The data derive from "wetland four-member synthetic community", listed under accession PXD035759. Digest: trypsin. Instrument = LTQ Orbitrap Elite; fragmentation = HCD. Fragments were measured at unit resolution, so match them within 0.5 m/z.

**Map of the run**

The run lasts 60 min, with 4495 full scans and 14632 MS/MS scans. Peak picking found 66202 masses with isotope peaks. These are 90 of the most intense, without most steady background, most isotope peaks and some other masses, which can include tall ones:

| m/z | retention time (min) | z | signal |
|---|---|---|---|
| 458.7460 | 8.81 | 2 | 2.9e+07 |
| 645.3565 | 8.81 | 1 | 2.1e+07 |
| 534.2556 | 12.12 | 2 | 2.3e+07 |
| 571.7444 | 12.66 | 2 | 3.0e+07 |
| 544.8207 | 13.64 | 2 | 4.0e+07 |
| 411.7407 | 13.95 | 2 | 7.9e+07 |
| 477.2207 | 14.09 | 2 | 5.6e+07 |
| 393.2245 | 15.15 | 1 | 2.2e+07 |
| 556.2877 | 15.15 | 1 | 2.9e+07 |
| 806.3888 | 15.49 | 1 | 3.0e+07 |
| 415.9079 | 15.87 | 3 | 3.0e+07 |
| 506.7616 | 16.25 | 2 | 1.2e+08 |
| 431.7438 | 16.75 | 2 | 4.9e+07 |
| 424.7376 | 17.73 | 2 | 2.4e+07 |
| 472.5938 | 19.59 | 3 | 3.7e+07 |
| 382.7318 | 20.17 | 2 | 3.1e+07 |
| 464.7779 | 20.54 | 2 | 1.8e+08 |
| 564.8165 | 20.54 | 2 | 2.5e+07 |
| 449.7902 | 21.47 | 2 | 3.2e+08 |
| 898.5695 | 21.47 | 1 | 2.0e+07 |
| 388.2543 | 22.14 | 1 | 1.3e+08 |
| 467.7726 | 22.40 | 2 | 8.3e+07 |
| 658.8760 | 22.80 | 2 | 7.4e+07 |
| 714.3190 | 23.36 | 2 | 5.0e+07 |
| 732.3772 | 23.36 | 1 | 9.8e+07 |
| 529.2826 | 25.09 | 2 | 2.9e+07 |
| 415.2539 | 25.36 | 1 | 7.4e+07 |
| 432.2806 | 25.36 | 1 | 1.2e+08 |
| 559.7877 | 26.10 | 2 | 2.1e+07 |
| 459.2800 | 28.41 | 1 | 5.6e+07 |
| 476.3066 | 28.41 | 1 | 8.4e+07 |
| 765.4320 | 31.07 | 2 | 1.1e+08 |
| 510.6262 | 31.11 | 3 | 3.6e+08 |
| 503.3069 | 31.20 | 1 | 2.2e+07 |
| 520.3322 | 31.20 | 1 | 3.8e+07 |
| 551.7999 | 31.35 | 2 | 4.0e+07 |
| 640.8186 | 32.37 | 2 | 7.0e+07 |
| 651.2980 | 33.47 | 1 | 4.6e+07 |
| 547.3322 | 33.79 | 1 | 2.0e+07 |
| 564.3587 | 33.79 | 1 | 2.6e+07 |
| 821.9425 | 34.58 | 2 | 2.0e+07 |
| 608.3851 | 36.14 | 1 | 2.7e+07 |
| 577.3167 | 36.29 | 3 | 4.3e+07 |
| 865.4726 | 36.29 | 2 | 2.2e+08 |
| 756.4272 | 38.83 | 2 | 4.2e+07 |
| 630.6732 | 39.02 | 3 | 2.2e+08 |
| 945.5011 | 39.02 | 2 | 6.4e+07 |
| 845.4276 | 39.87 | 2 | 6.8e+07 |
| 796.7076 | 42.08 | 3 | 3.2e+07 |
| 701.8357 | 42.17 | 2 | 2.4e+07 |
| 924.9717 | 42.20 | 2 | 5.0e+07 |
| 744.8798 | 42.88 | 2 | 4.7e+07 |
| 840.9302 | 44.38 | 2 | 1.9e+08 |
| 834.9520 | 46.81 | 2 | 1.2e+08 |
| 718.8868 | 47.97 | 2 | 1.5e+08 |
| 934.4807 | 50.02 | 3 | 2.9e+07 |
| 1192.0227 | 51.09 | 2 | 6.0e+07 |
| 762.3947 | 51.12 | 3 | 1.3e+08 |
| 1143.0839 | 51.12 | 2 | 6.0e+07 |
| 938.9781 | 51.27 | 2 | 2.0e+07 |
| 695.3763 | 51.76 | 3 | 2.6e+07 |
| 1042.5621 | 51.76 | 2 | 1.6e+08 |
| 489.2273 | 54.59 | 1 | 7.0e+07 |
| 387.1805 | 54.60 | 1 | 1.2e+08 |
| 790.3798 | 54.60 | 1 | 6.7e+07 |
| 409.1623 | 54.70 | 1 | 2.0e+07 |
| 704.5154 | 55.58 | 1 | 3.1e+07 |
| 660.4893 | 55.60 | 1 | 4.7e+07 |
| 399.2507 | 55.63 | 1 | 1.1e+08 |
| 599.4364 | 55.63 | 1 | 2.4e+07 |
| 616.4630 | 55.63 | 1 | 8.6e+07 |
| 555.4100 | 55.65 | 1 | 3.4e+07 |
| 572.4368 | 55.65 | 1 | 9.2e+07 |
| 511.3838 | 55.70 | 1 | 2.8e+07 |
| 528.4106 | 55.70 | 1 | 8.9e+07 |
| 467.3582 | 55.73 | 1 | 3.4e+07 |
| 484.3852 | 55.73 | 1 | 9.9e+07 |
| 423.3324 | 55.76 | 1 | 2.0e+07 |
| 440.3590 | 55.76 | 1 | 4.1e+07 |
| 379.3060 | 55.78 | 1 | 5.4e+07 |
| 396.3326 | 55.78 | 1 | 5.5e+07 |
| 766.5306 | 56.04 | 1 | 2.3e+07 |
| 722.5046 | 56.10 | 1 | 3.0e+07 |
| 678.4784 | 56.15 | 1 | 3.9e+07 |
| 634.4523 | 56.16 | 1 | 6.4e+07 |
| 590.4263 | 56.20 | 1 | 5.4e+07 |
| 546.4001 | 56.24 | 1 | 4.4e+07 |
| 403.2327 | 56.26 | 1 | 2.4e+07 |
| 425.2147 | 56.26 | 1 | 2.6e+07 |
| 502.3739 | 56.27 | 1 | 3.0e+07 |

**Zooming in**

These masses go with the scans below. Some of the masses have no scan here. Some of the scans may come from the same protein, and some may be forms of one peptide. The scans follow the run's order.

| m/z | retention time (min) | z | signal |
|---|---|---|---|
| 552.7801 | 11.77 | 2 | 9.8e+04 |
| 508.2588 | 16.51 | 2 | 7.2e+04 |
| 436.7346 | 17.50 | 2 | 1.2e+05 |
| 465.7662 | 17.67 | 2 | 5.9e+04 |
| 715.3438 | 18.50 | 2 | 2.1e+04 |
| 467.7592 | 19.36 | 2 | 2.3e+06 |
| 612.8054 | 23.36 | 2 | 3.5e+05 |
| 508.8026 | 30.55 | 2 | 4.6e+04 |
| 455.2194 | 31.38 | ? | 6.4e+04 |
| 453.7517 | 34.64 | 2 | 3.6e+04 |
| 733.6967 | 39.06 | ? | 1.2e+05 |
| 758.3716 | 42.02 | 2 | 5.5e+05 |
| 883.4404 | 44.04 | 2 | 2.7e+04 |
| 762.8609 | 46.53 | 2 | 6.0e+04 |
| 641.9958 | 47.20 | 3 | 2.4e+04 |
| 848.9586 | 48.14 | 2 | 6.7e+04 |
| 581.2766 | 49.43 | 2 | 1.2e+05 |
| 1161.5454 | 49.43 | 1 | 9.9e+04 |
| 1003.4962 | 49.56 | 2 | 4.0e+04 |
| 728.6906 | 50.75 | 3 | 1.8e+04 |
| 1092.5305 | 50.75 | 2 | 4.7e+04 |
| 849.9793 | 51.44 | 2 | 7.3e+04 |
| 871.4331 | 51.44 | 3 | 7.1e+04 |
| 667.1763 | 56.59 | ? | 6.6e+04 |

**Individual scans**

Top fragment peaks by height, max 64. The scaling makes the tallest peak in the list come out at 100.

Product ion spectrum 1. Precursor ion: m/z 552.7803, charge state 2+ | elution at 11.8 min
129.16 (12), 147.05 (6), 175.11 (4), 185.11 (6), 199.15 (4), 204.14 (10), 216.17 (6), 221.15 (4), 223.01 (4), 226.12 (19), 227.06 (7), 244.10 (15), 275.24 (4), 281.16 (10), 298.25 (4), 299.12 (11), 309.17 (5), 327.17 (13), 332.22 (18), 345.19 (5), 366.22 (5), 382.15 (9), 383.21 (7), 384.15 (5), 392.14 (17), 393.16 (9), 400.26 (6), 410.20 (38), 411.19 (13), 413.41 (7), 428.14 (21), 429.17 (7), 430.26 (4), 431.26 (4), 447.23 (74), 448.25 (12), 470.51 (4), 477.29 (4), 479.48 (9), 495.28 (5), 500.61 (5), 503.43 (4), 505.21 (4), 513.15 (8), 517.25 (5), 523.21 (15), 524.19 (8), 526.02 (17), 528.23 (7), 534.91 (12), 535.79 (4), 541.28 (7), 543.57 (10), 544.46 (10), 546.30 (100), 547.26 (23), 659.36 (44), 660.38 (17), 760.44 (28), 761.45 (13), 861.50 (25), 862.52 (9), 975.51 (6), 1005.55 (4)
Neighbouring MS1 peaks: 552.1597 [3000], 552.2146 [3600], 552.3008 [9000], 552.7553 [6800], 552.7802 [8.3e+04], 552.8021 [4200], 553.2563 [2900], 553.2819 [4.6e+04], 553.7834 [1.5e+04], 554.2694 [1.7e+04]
Peptide: ENTTIVDGAGK (very high)
Explained peaks:
mz,ion
546.30,y6
447.23,y5
659.36,y7
760.44,y8
861.50,y9
547.26,y6 isotope
428.14,b4-18
226.12,b2-18
332.22,y4
660.38,y7 isotope
244.10,b2
761.45,y8 isotope
327.17,b3-18
448.25,y5 isotope
129.16,y1-18
204.14,y2
862.52,y9 isotope
528.23,y6-18
541.28,b5-18
147.05,y1
216.17,a2
975.51,y10
345.19,b3
275.24,y3

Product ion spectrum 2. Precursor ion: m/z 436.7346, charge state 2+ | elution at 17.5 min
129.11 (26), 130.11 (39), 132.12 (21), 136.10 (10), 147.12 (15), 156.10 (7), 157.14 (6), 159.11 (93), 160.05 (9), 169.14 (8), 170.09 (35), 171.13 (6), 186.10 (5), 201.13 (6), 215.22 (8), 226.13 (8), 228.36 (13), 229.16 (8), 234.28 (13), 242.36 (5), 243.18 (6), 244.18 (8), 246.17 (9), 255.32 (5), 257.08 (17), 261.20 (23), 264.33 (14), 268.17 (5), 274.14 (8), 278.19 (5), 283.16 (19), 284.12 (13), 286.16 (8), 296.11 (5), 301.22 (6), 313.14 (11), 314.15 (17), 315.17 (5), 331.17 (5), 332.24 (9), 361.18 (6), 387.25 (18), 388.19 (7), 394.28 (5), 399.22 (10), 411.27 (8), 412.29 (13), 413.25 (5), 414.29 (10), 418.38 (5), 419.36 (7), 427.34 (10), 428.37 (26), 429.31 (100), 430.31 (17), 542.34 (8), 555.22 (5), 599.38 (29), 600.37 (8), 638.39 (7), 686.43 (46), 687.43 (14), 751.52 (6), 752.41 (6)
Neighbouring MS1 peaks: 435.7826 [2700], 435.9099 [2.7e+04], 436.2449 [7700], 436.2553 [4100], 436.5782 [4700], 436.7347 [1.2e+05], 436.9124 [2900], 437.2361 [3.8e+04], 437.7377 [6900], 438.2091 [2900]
Peptide: WSGLPANK (very high)
Explained peaks:
mz,ion
429.31,y4
686.43,y7
130.11,y1-17
599.38,y6
129.11,y1-18
261.20,y2
314.15,y3-18 or b3-17
430.31,y4 isotope
147.12,y1
687.43,y7 isotope
412.29,y4-17
313.14,b3-18
332.24,y3
246.17,a2
244.18,y2-17
600.37,y6 isotope
215.22,y4^2+
542.34,y5
274.14,b2
243.18,y2-18
331.17,b3

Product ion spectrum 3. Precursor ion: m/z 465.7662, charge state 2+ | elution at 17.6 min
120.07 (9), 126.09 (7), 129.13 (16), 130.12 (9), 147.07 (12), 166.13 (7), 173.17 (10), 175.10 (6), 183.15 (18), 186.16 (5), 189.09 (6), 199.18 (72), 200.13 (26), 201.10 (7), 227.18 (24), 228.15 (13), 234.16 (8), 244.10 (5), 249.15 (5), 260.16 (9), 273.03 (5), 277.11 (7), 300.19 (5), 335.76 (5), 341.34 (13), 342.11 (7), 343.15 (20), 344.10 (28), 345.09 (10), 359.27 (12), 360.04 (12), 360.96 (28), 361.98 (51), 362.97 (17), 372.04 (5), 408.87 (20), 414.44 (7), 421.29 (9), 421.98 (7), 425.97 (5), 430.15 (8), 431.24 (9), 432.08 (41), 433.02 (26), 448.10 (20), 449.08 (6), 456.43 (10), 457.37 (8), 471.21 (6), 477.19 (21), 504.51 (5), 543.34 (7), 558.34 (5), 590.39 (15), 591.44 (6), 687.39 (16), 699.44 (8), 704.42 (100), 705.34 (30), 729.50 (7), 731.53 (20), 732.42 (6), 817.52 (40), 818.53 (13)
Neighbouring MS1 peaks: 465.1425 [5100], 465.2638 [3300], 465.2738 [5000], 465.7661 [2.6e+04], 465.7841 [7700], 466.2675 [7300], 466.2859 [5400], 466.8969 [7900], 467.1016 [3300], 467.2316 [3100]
Peptide: ILNIDQSK (very high)
Explained peaks:
mz,ion
704.42,y6
199.18,a2
361.98,y3
817.52,y7
705.34,y6 isotope
227.18,b2
477.19,y4
362.97,y3 isotope
129.13,y1-18
687.39,y6-17
590.39,y5
818.53,y7 isotope
341.34,b3
147.07,y1
234.16,y2
591.44,y5 isotope

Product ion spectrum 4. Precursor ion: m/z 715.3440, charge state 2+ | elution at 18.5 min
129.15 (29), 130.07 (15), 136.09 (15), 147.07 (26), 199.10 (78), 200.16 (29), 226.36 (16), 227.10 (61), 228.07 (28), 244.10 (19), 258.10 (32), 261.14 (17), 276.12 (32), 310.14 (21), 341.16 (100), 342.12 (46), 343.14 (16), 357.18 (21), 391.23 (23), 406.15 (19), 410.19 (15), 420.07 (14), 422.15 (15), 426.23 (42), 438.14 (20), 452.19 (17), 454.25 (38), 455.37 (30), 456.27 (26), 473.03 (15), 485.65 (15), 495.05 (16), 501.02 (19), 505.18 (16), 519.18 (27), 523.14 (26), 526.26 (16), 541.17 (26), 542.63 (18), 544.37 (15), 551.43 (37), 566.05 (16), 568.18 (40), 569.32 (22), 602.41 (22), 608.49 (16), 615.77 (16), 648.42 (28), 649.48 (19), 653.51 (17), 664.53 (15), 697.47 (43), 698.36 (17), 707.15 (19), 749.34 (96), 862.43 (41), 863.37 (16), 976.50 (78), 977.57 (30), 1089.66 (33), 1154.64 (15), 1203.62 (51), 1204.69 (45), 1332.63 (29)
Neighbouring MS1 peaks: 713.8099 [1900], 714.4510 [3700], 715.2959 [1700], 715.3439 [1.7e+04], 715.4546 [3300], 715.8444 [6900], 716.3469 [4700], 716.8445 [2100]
Peptide: PENINITEQDEK (very high)
Explained peaks:
mz,ion
341.16,b3
749.34,y6
199.10,a2
976.50,y8
227.10,b2
1203.62,y10
1204.69,y10 isotope
426.23,a4
862.43,y7
568.18,b5
454.25,b4
1089.66,y9
276.12,y2
977.57,y8 isotope
129.15,y1-18
1332.63,y11
648.42,y5
519.18,y4
147.07,y1
391.23,y3
602.41,y10^2+
863.37,y7 isotope
1154.64,b10

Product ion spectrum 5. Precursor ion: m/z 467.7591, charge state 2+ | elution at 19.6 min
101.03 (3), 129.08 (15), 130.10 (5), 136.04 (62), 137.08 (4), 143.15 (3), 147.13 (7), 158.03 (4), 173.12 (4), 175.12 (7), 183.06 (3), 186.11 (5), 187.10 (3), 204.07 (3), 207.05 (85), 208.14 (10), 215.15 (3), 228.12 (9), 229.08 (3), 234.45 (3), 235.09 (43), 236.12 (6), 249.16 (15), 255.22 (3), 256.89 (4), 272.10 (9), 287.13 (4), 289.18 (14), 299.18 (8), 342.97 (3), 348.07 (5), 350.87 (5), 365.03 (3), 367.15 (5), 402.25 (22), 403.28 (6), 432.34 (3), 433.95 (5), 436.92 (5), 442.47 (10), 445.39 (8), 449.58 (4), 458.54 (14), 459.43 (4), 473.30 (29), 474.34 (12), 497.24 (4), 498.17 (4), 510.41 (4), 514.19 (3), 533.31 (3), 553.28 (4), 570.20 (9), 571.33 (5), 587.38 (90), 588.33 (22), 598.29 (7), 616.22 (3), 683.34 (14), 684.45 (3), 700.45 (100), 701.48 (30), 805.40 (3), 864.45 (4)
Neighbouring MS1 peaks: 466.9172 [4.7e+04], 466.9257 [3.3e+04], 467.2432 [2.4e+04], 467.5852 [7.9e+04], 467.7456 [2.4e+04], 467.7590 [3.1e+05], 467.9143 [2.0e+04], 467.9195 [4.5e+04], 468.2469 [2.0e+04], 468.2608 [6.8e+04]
Peptide: AYLNAINR (low); else AYLNALNR (low)
The I/L forms fit the peaks equally well.
Explained peaks for the first candidate:
mz,ion
700.45,y6
587.38,y5
207.05,a2
136.04,immonium Y
235.09,b2
701.48,y6 isotope
473.30,y4
588.33,y5 isotope
402.25,y3
289.18,y2
683.34,y6-17
458.54,precursor-18^2+
474.34,y4 isotope
272.10,y2-17
175.12,y1
403.28,y3 isotope
533.31,b5
684.45,y6-17 isotope

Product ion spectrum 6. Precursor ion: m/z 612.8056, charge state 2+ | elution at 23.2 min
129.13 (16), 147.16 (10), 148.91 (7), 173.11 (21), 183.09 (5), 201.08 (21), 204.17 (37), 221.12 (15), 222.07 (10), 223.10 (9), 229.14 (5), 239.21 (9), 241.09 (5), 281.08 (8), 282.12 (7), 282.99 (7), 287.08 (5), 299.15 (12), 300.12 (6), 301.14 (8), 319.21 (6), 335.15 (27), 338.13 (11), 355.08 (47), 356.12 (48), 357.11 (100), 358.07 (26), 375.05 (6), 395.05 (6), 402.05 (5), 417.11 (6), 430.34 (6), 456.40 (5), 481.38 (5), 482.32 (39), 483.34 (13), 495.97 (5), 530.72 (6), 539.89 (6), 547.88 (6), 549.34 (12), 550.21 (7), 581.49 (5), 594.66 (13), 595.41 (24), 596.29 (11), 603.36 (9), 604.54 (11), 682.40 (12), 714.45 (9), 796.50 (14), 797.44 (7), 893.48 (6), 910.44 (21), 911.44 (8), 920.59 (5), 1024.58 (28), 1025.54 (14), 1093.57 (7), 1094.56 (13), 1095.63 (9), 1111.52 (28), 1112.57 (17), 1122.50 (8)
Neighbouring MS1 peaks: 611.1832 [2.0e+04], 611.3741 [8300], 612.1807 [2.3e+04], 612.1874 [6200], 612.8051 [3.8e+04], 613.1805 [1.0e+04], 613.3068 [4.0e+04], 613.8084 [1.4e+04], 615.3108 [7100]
Peptide: ISNNNSIFMGK (very high)
Explained peaks:
mz,ion
482.32,y4
204.17,y2
1111.52,y10
1024.58,y9
335.15,y3
595.41,y5
173.11,a2
201.08,b2
910.44,y8
1112.57,y10 isotope
129.13,y1-18
1025.54,y9 isotope
796.50,y7
1094.56,y10-17
483.34,y4 isotope
682.40,y6
596.29,y5 isotope
147.16,y1
1095.63,y10-17 isotope
911.44,y8 isotope
797.44,y7 isotope
1093.57,y10-18
893.48,y8-17
183.09,b2-18
287.08,a3

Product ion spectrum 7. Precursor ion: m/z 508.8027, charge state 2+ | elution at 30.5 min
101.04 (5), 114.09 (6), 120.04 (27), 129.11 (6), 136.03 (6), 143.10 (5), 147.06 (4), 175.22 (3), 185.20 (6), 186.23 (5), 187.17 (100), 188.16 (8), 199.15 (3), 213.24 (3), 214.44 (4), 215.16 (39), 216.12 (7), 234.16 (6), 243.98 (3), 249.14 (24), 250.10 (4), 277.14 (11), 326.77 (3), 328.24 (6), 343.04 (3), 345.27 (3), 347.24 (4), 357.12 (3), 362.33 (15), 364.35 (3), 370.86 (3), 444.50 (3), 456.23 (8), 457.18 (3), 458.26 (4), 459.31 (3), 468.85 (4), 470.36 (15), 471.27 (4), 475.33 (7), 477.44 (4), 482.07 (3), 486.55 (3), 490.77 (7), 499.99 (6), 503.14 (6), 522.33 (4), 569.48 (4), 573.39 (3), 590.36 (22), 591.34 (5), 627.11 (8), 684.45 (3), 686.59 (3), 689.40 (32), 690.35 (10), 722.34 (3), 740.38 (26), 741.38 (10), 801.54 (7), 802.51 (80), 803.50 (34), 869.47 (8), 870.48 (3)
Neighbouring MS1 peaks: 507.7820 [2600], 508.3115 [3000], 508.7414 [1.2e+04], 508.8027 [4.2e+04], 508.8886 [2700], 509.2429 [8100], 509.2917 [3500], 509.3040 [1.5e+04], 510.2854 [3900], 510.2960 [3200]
Peptide: TLLVDQLSK (very high)
Explained peaks:
mz,ion
187.17,a2
802.51,y7
215.16,b2
803.50,y7 isotope
689.40,y6
590.36,y5
690.35,y6 isotope
475.33,y4
328.24,b3
234.16,y2
129.11,y1-18
591.34,y5 isotope
147.06,y1
347.24,y3
573.39,y5-17
345.27,y6^2+

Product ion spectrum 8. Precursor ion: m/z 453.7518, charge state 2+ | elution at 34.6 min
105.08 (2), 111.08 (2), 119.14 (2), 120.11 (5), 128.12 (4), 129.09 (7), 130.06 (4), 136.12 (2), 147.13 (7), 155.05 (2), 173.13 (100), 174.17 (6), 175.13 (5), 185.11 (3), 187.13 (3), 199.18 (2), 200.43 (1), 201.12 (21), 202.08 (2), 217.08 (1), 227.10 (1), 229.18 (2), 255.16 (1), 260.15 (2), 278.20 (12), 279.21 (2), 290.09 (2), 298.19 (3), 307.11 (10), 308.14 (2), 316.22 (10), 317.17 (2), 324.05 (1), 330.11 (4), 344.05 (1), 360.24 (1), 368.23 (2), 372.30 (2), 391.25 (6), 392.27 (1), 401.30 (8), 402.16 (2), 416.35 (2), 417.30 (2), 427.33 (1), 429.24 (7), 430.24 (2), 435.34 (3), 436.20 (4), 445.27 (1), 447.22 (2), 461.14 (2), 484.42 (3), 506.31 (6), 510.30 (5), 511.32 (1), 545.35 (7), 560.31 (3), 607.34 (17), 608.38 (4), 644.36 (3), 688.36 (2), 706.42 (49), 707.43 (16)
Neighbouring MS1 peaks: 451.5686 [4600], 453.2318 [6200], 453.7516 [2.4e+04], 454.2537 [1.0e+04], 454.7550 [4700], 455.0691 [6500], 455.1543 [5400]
Peptide: SIVTDIMK (very high)
Explained peaks:
mz,ion
173.13,a2
706.42,y6
201.12,b2
607.34,y5
707.43,y6 isotope
278.20,y2
401.30,b4
129.09,y1-18
147.13,y1
506.31,y4
391.25,y3
608.38,y5 isotope
688.36,y6-18
402.16,b4 isotope
392.27,y3 isotope

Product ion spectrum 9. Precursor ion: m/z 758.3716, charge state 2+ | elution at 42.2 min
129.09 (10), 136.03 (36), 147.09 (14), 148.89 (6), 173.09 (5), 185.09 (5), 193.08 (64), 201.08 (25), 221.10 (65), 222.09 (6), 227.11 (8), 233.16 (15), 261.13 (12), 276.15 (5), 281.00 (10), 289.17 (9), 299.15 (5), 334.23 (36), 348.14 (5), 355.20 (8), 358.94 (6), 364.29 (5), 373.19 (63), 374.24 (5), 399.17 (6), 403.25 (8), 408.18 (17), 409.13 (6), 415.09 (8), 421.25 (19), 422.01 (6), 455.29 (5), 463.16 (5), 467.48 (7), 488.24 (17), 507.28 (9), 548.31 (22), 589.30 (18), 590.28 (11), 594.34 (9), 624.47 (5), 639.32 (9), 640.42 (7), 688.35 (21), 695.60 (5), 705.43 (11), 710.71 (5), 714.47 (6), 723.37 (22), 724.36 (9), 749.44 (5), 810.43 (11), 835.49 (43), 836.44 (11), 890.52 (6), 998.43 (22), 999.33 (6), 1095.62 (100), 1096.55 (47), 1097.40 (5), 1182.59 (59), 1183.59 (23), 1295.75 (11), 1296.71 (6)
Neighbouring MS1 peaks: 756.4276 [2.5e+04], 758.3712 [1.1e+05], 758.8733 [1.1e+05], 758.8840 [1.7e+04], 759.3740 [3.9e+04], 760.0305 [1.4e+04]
Peptide: GYLSPYFVTDPEK (very high)
Explained peaks:
mz,ion
1095.62,y9
221.10,b2
193.08,a2
373.19,y3
1182.59,y10
1096.55,y9 isotope
835.49,y7
334.23,b3
136.03,immonium Y
1183.59,y10 isotope
548.31,y9^2+
998.43,y8
688.35,y6
421.25,b4
589.30,y5
488.24,y4
147.09,y1
1295.75,y11
810.43,b7-18
836.44,y7 isotope
129.09,y1-18
639.32,y11-18^2+
355.20,y3-18
403.25,b4-18
999.33,y8 isotope
1296.71,y11 isotope
749.44,precursor-18^2+
374.24,y3 isotope
276.15,y2

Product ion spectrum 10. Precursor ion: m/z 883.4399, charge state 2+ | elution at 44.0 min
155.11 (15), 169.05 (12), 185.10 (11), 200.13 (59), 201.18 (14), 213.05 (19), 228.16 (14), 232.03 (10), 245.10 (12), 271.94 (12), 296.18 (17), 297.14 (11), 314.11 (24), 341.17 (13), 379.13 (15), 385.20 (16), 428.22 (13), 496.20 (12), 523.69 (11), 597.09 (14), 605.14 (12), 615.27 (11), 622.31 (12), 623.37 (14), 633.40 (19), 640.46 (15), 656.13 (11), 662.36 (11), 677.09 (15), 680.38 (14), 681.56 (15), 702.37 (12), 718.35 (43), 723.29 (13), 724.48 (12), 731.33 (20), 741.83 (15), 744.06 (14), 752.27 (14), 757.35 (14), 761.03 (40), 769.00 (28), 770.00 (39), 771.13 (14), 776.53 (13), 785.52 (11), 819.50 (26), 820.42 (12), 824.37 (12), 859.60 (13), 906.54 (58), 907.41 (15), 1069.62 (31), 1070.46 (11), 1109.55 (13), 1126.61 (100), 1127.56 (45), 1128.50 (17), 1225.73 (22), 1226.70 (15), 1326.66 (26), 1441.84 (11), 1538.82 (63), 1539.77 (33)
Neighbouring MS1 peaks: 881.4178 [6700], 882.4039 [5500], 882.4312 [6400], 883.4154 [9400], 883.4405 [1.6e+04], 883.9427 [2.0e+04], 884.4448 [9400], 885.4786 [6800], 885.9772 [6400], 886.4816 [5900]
Peptide: NIPDTVGYSTPLEFGR (very high)
Explained peaks:
mz,ion
1126.61,y10
1538.82,y14
200.13,a2
906.54,y8
1127.56,y10 isotope
718.35,y6
761.03,y14-18^2+
770.00,y14^2+
1539.77,y14 isotope
1069.62,y9
819.50,y7
1326.66,y12
1225.73,y11
1226.70,y11 isotope
907.41,y8 isotope
640.46,b6
379.13,y3
228.16,b2
623.37,b6-17
680.38,b7-17
1109.55,y10-17
820.42,y7 isotope
622.31,b6-18
1070.46,y9 isotope
1441.84,y13

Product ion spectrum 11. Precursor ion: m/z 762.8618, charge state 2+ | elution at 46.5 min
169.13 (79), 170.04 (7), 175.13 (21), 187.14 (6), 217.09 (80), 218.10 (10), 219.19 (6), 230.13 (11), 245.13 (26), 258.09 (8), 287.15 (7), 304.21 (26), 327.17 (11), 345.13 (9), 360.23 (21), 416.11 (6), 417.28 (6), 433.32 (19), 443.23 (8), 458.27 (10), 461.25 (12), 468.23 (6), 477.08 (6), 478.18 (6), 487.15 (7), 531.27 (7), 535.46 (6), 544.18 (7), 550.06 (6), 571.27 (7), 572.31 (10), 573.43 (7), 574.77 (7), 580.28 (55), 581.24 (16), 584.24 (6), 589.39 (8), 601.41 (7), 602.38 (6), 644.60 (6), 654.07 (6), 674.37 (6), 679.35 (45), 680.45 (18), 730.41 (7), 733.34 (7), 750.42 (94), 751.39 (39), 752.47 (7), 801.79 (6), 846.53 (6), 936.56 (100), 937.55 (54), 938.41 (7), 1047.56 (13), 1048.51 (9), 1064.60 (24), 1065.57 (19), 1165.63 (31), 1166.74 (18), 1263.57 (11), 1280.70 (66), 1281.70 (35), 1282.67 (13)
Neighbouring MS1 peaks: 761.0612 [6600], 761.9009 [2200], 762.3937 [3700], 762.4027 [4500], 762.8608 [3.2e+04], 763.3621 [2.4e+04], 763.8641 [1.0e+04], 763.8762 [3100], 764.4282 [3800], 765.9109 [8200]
Peptide: LMDTQWAVFEER (very high)
Explained peaks:
mz,ion
936.56,y7
750.42,y6
217.09,a2
1280.70,y10
580.28,y4
937.55,y7 isotope
679.35,y5
751.39,y6 isotope
1281.70,y10 isotope
1165.63,y9
245.13,b2
304.21,y2
1064.60,y8
360.23,b3
175.13,y1
1065.57,y8 isotope
433.32,y3
1166.74,y9 isotope
680.45,y5 isotope
581.24,y4 isotope
1047.56,y8-17
461.25,b4
1263.57,y10-17
572.31,b5-17
1048.51,y8-17 isotope
443.23,b4-18
589.39,b5
571.27,b5-18
733.34,y6-17
287.15,y2-17
846.53,b7

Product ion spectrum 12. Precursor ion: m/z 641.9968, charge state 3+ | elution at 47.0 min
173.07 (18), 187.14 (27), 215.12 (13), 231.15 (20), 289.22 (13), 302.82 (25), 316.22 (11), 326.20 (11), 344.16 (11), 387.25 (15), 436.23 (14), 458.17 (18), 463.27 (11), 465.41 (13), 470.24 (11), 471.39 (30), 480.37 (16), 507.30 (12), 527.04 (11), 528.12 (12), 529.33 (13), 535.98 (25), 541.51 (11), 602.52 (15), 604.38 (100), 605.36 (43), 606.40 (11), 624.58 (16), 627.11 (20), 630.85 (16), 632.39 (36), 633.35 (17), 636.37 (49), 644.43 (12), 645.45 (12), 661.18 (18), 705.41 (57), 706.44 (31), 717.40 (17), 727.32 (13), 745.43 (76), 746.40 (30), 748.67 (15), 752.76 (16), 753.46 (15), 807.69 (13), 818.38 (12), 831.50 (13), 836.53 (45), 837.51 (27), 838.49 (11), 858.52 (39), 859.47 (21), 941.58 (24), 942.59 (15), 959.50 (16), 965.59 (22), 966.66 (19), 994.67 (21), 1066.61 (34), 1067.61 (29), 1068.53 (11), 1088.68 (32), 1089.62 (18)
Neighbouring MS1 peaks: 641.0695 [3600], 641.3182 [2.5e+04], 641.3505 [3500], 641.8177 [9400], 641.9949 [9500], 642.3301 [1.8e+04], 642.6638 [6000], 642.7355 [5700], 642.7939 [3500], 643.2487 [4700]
Peptide: KDTTGEILTEMTPAFAAK (very high)
Explained peaks:
mz,ion
604.38,y6
745.43,b7
705.41,y7
636.37,precursor-18^3+
836.53,y8
605.36,y6 isotope
858.52,b8
632.39,b6
1066.61,y10
1088.68,b10
706.44,y7 isotope
746.40,b7 isotope
471.39,b9-18^2+
1067.61,y10 isotope
837.51,y8 isotope
302.82,y6^2+
535.98,b10-18^2+
941.58,b9-18
965.59,y9
859.47,b8 isotope
661.18,b12^2+
1089.62,b10 isotope
633.35,b6 isotope
480.37,b9^2+
959.50,b9
942.59,b9-18 isotope
436.23,y4
289.22,y3
507.30,y5

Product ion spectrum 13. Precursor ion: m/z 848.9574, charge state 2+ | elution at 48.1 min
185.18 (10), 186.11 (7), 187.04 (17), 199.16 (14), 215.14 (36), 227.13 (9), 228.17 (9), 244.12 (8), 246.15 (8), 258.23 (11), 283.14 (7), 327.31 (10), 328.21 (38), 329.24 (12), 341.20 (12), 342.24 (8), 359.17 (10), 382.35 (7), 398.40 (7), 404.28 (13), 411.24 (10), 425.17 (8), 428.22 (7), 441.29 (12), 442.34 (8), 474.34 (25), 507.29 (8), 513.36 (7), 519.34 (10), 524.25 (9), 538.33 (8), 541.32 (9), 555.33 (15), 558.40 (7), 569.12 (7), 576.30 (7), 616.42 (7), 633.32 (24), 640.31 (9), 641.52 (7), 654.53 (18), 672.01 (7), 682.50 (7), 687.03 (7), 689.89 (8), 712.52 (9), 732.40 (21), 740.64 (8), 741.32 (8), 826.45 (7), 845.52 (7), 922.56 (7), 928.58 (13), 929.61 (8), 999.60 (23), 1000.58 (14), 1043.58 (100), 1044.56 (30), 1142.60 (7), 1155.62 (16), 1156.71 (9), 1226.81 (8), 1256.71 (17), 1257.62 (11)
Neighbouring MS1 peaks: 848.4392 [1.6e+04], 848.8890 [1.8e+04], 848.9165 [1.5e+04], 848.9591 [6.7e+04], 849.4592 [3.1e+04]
Peptide: DVLLNVPTIVGGN(deam)GAEK (very high)
Explained peaks:
mz,ion
1043.58,y11
328.21,b3
215.14,b2
1044.56,y11 isotope
633.32,y7
732.40,y8
654.53,b6
187.04,a2
1256.71,y13
555.33,b5
928.58,y10-18
404.28,y4
441.29,b4
1257.62,y13 isotope
258.23,y2-18
519.34,y5
538.33,b5-17
929.61,y10-18 isotope
576.30,y6
558.40,y6-18
1142.60,y12
616.42,y7-17
845.52,y9
513.36,y11-18^2+

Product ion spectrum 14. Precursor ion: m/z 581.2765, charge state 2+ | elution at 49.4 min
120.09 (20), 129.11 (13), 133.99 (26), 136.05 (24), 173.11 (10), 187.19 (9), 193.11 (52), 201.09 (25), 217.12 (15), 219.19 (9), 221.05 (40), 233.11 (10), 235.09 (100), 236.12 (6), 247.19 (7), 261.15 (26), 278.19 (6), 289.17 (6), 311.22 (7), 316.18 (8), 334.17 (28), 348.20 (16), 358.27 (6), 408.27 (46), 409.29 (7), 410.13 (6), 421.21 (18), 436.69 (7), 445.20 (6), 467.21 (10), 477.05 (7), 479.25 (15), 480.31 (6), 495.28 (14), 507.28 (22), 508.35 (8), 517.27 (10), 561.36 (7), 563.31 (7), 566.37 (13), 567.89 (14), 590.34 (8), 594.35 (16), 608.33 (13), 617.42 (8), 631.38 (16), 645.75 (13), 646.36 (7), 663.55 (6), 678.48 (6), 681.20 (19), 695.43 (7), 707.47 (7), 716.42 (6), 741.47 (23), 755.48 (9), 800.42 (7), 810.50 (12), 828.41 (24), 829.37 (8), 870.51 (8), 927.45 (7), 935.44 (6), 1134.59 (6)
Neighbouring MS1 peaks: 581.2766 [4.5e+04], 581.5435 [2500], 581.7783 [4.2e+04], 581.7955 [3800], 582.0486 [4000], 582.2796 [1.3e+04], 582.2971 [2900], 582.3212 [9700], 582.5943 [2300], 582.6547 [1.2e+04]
Against scan 9, the neutral mass is about 354.19 Da lighter. Shared peaks include scan 9's b2 and b4. Moved by the same mass: that scan's y4 to 133.99 (y1 here), y5 to 235.09 (y2 here), y9 to 741.47 (y6 here).
Peptide: GYLSPYFVTD (very high)
Explained peaks:
mz,ion
235.09,y2
193.11,a2
221.05,b2
334.17,y3 or b3
133.99,y1
136.05,immonium Y
828.41,y7 or b7
741.47,y6
120.09,immonium F
681.20,b6
421.21,b4
217.12,y2-18
927.45,b8
800.42,a7

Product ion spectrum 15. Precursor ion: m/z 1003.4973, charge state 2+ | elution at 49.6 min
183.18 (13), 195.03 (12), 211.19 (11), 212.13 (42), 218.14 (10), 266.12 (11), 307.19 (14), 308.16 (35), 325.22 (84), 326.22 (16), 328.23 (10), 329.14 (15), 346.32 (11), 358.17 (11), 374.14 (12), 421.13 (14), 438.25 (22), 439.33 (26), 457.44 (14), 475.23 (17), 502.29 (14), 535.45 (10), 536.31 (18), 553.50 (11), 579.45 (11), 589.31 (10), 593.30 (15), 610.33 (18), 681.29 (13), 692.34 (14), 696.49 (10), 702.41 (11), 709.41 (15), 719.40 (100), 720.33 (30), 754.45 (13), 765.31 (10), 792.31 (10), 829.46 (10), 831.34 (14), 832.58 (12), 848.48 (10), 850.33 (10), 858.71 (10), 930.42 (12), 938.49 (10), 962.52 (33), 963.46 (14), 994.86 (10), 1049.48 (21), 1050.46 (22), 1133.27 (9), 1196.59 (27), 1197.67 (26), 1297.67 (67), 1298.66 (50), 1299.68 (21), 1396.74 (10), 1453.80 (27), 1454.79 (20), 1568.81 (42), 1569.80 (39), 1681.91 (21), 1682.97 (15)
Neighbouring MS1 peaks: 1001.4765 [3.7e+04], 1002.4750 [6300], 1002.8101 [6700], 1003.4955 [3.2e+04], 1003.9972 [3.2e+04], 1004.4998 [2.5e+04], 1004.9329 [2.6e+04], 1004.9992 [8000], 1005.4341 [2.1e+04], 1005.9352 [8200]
Peptide: NPLLDGVTFSGGEPFEQAK (very high)
Explained peaks:
mz,ion
719.40,y6
325.22,b3
1297.67,y12
1298.66,y12 isotope
1568.81,y15
212.13,b2
1569.80,y15 isotope
308.16,b3-17
962.52,y9
720.33,y6 isotope
1453.80,y14
1196.59,y11
438.25,b4
1681.91,y16
1049.48,y10
1454.79,y14 isotope
610.33,b6
536.31,b5-17
475.23,y4
1682.97,y16 isotope
709.41,b7
593.30,b6-17
329.14,y3-17
692.34,b7-17
963.46,y9 isotope
831.34,y7-17
307.19,b3-18
195.03,b2-17
346.32,y3
702.41,y6-17
848.48,y7
535.45,b5-18
218.14,y2
328.23,y3-18
1396.74,y13

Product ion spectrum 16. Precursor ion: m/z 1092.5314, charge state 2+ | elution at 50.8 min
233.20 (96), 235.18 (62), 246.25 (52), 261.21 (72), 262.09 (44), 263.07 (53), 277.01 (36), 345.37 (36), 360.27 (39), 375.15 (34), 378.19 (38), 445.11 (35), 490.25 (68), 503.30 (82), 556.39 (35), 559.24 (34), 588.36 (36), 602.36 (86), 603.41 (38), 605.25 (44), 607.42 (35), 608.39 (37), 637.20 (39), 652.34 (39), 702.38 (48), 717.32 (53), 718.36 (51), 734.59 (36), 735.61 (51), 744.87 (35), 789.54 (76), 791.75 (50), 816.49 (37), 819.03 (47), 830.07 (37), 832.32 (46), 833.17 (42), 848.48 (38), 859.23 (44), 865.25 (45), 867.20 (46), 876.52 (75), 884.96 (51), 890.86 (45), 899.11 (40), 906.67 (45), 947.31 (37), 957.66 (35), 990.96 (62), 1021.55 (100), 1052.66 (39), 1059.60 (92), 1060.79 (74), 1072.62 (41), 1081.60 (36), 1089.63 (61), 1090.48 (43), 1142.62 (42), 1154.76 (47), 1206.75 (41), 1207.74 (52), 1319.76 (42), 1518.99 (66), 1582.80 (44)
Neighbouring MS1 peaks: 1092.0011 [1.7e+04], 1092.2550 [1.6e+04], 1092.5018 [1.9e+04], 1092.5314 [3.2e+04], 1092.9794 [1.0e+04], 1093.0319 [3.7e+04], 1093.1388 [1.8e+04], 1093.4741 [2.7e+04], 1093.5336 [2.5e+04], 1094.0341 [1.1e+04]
Peptide: IFNDLDM(ox)LM(ox)NLDDVGTVVK (very high)
Explained peaks:
mz,ion
233.20,a2
1059.60,y10
602.36,y6
503.30,y5
1060.79,y10 isotope
261.21,b2
490.25,b4
717.32,y7
246.25,y2
832.32,y8
865.25,b7
1319.76,y12
1206.75,y11
345.37,y3
375.15,b3

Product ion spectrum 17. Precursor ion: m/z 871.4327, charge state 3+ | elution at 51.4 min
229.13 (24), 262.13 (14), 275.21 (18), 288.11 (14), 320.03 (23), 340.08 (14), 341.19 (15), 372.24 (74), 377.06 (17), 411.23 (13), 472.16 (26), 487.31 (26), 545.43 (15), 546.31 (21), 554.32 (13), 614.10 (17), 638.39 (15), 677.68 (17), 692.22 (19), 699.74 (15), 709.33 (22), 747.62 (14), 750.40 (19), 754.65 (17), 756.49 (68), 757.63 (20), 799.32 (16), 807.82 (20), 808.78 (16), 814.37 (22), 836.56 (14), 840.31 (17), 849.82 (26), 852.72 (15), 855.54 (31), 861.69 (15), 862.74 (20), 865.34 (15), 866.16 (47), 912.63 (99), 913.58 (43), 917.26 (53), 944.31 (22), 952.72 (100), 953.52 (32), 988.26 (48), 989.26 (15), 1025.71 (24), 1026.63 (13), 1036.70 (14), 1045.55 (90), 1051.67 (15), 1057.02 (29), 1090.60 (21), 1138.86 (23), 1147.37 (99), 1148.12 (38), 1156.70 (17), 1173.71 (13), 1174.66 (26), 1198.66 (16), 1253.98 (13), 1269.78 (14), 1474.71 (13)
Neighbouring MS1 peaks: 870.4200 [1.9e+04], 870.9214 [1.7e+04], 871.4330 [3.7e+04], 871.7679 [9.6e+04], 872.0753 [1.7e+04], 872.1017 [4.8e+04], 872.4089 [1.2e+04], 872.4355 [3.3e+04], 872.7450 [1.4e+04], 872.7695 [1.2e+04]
Peptide: DGFGFNAATGEYEDLIGVGVIDPKK (very high)
Explained peaks:
mz,ion
952.72,y18^2+
1147.37,y22^2+
912.63,y9
372.24,y3
756.49,y7
917.26,y17^2+
988.26,y19^2+
913.58,y9 isotope
855.54,y8
487.31,y4
1025.71,y10
709.33,b7
814.37,y23^3+
757.63,y7 isotope
692.22,y13^2+ or b7-17
275.21,y2
377.06,b4
638.39,b6
1026.63,y10 isotope
1474.71,b14

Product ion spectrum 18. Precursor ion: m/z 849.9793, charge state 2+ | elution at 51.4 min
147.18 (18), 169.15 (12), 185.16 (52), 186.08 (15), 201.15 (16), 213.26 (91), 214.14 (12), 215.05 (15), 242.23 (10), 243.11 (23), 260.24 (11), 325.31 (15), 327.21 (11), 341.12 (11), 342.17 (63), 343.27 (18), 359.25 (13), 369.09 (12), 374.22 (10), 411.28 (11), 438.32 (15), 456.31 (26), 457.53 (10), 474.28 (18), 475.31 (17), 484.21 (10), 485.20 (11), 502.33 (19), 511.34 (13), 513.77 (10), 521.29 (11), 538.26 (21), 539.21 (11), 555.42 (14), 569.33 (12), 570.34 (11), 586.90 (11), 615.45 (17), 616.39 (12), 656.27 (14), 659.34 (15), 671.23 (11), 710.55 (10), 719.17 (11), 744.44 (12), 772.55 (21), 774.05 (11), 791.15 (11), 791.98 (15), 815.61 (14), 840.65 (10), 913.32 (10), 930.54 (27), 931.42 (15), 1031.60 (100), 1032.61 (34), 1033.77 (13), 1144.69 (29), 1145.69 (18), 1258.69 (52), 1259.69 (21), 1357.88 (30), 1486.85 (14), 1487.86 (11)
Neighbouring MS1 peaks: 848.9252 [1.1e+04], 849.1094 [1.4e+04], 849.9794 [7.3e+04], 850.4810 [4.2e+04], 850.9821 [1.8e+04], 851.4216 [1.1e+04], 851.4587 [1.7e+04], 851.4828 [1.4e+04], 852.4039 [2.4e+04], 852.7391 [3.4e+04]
Peptide: VLEVNITDAELQ(deam)LLK (low)
Explained peaks:
mz,ion
1031.60,y9
213.26,b2
342.17,b3
185.16,a2
1258.69,y11
1032.61,y9 isotope
1357.88,y12
1144.69,y10
930.54,y8
538.26,b5-17
1259.69,y11 isotope
502.33,y4
147.18,y1
1145.69,y10 isotope
615.45,y5
931.42,y8 isotope
555.42,b5
1486.85,y13
815.61,y7
744.44,y6
260.24,y2
1487.86,y13 isotope
242.23,y2-18

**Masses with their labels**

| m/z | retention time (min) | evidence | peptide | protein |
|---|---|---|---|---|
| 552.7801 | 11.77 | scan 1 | ENTTIVDGAGK | groEL |
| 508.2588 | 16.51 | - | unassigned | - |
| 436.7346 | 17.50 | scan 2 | WSGLPANK | ldh |
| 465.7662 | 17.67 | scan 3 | ILNIDQSK | Nucleotidyltransferase family protein (B8I678) |
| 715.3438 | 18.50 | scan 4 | PENINITEQDEK | Magnesium transporter MgtE intracellular domain-containing protein (B8I3P9) |
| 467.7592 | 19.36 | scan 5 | AYLNAINR (I or L uncertain) | leuA |
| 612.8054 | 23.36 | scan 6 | ISNNNSIFMGK | leuA |
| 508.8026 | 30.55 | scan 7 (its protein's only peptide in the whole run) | TLLVDQLSK | flgK (rests on one peptide) |
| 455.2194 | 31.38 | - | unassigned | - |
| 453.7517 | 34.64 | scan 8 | SIVTDIMK | ldh |
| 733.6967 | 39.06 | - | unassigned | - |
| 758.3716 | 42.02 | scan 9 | GYLSPYFVTDPEK | groEL |
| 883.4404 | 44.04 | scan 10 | NIPDTVGYSTPLEFGR | leuA |
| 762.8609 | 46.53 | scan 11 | LMDTQWAVFEER | Nucleotidyltransferase family protein (B8I678) |
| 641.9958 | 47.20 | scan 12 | KDTTGEILTEMTPAFAAK | Magnesium transporter MgtE intracellular domain-containing protein (B8I3P9) |
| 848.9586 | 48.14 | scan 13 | DVLLNVPTIVGGN(deam)GAEK | ldh |
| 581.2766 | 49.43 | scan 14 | GYLSPYFVTD | groEL |
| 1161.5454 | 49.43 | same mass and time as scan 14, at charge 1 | GYLSPYFVTD | groEL |
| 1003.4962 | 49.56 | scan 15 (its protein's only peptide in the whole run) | NPLLDGVTFSGGEPFEQAK | Anaerobic ribonucleoside-triphosphate reductase-activating protein (B8I7S5) (rests on one peptide) |
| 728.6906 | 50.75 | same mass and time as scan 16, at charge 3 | IFNDLDM(ox)LM(ox)NLDDVGTVVK | Nucleotidyltransferase family protein (B8I678) |
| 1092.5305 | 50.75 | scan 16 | IFNDLDM(ox)LM(ox)NLDDVGTVVK | Nucleotidyltransferase family protein (B8I678) |
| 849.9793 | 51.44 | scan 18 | VLEVNITDAELQ(deam)LLK (uncertain) | ldh, if the peptide is right |
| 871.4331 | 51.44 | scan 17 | DGFGFNAATGEYEDLIGVGVIDPKK | groEL |
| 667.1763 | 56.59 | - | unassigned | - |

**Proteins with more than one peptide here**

- Scans 1, 9, 14 and 17: 4 peptides of Chaperonin GroEL (groEL, Q72AL6, Nitratidesulfovibrio vulgaris). These scans cover residues 198-210, 328-338 and 474-498 of its 547 residues.
- Scans 2, 8 and 13: 3 peptides of L-lactate dehydrogenase (ldh, B8I4H1). These scans cover residues 100-107, 131-138 and 263-279 of its 310 residues. Scan 18 may belong here too.
- Scans 3, 11 and 16: 3 peptides of Nucleotidyltransferase family protein (Ccel_2515, B8I678). These scans cover residues 74-85, 127-145 and 361-368 of its 385 residues.
- Scans 4 and 12: 2 peptides of Magnesium transporter MgtE intracellular domain-containing protein (Ccel_2046, B8I3P9). These scans cover residues 2-13 and 252-269 of its 289 residues.
- Scans 5, 6 and 10: 3 peptides of 2-isopropylmalate synthase (leuA, B8I1T7). These scans cover residues 167-182, 466-476 and 489-496 of its 508 residues.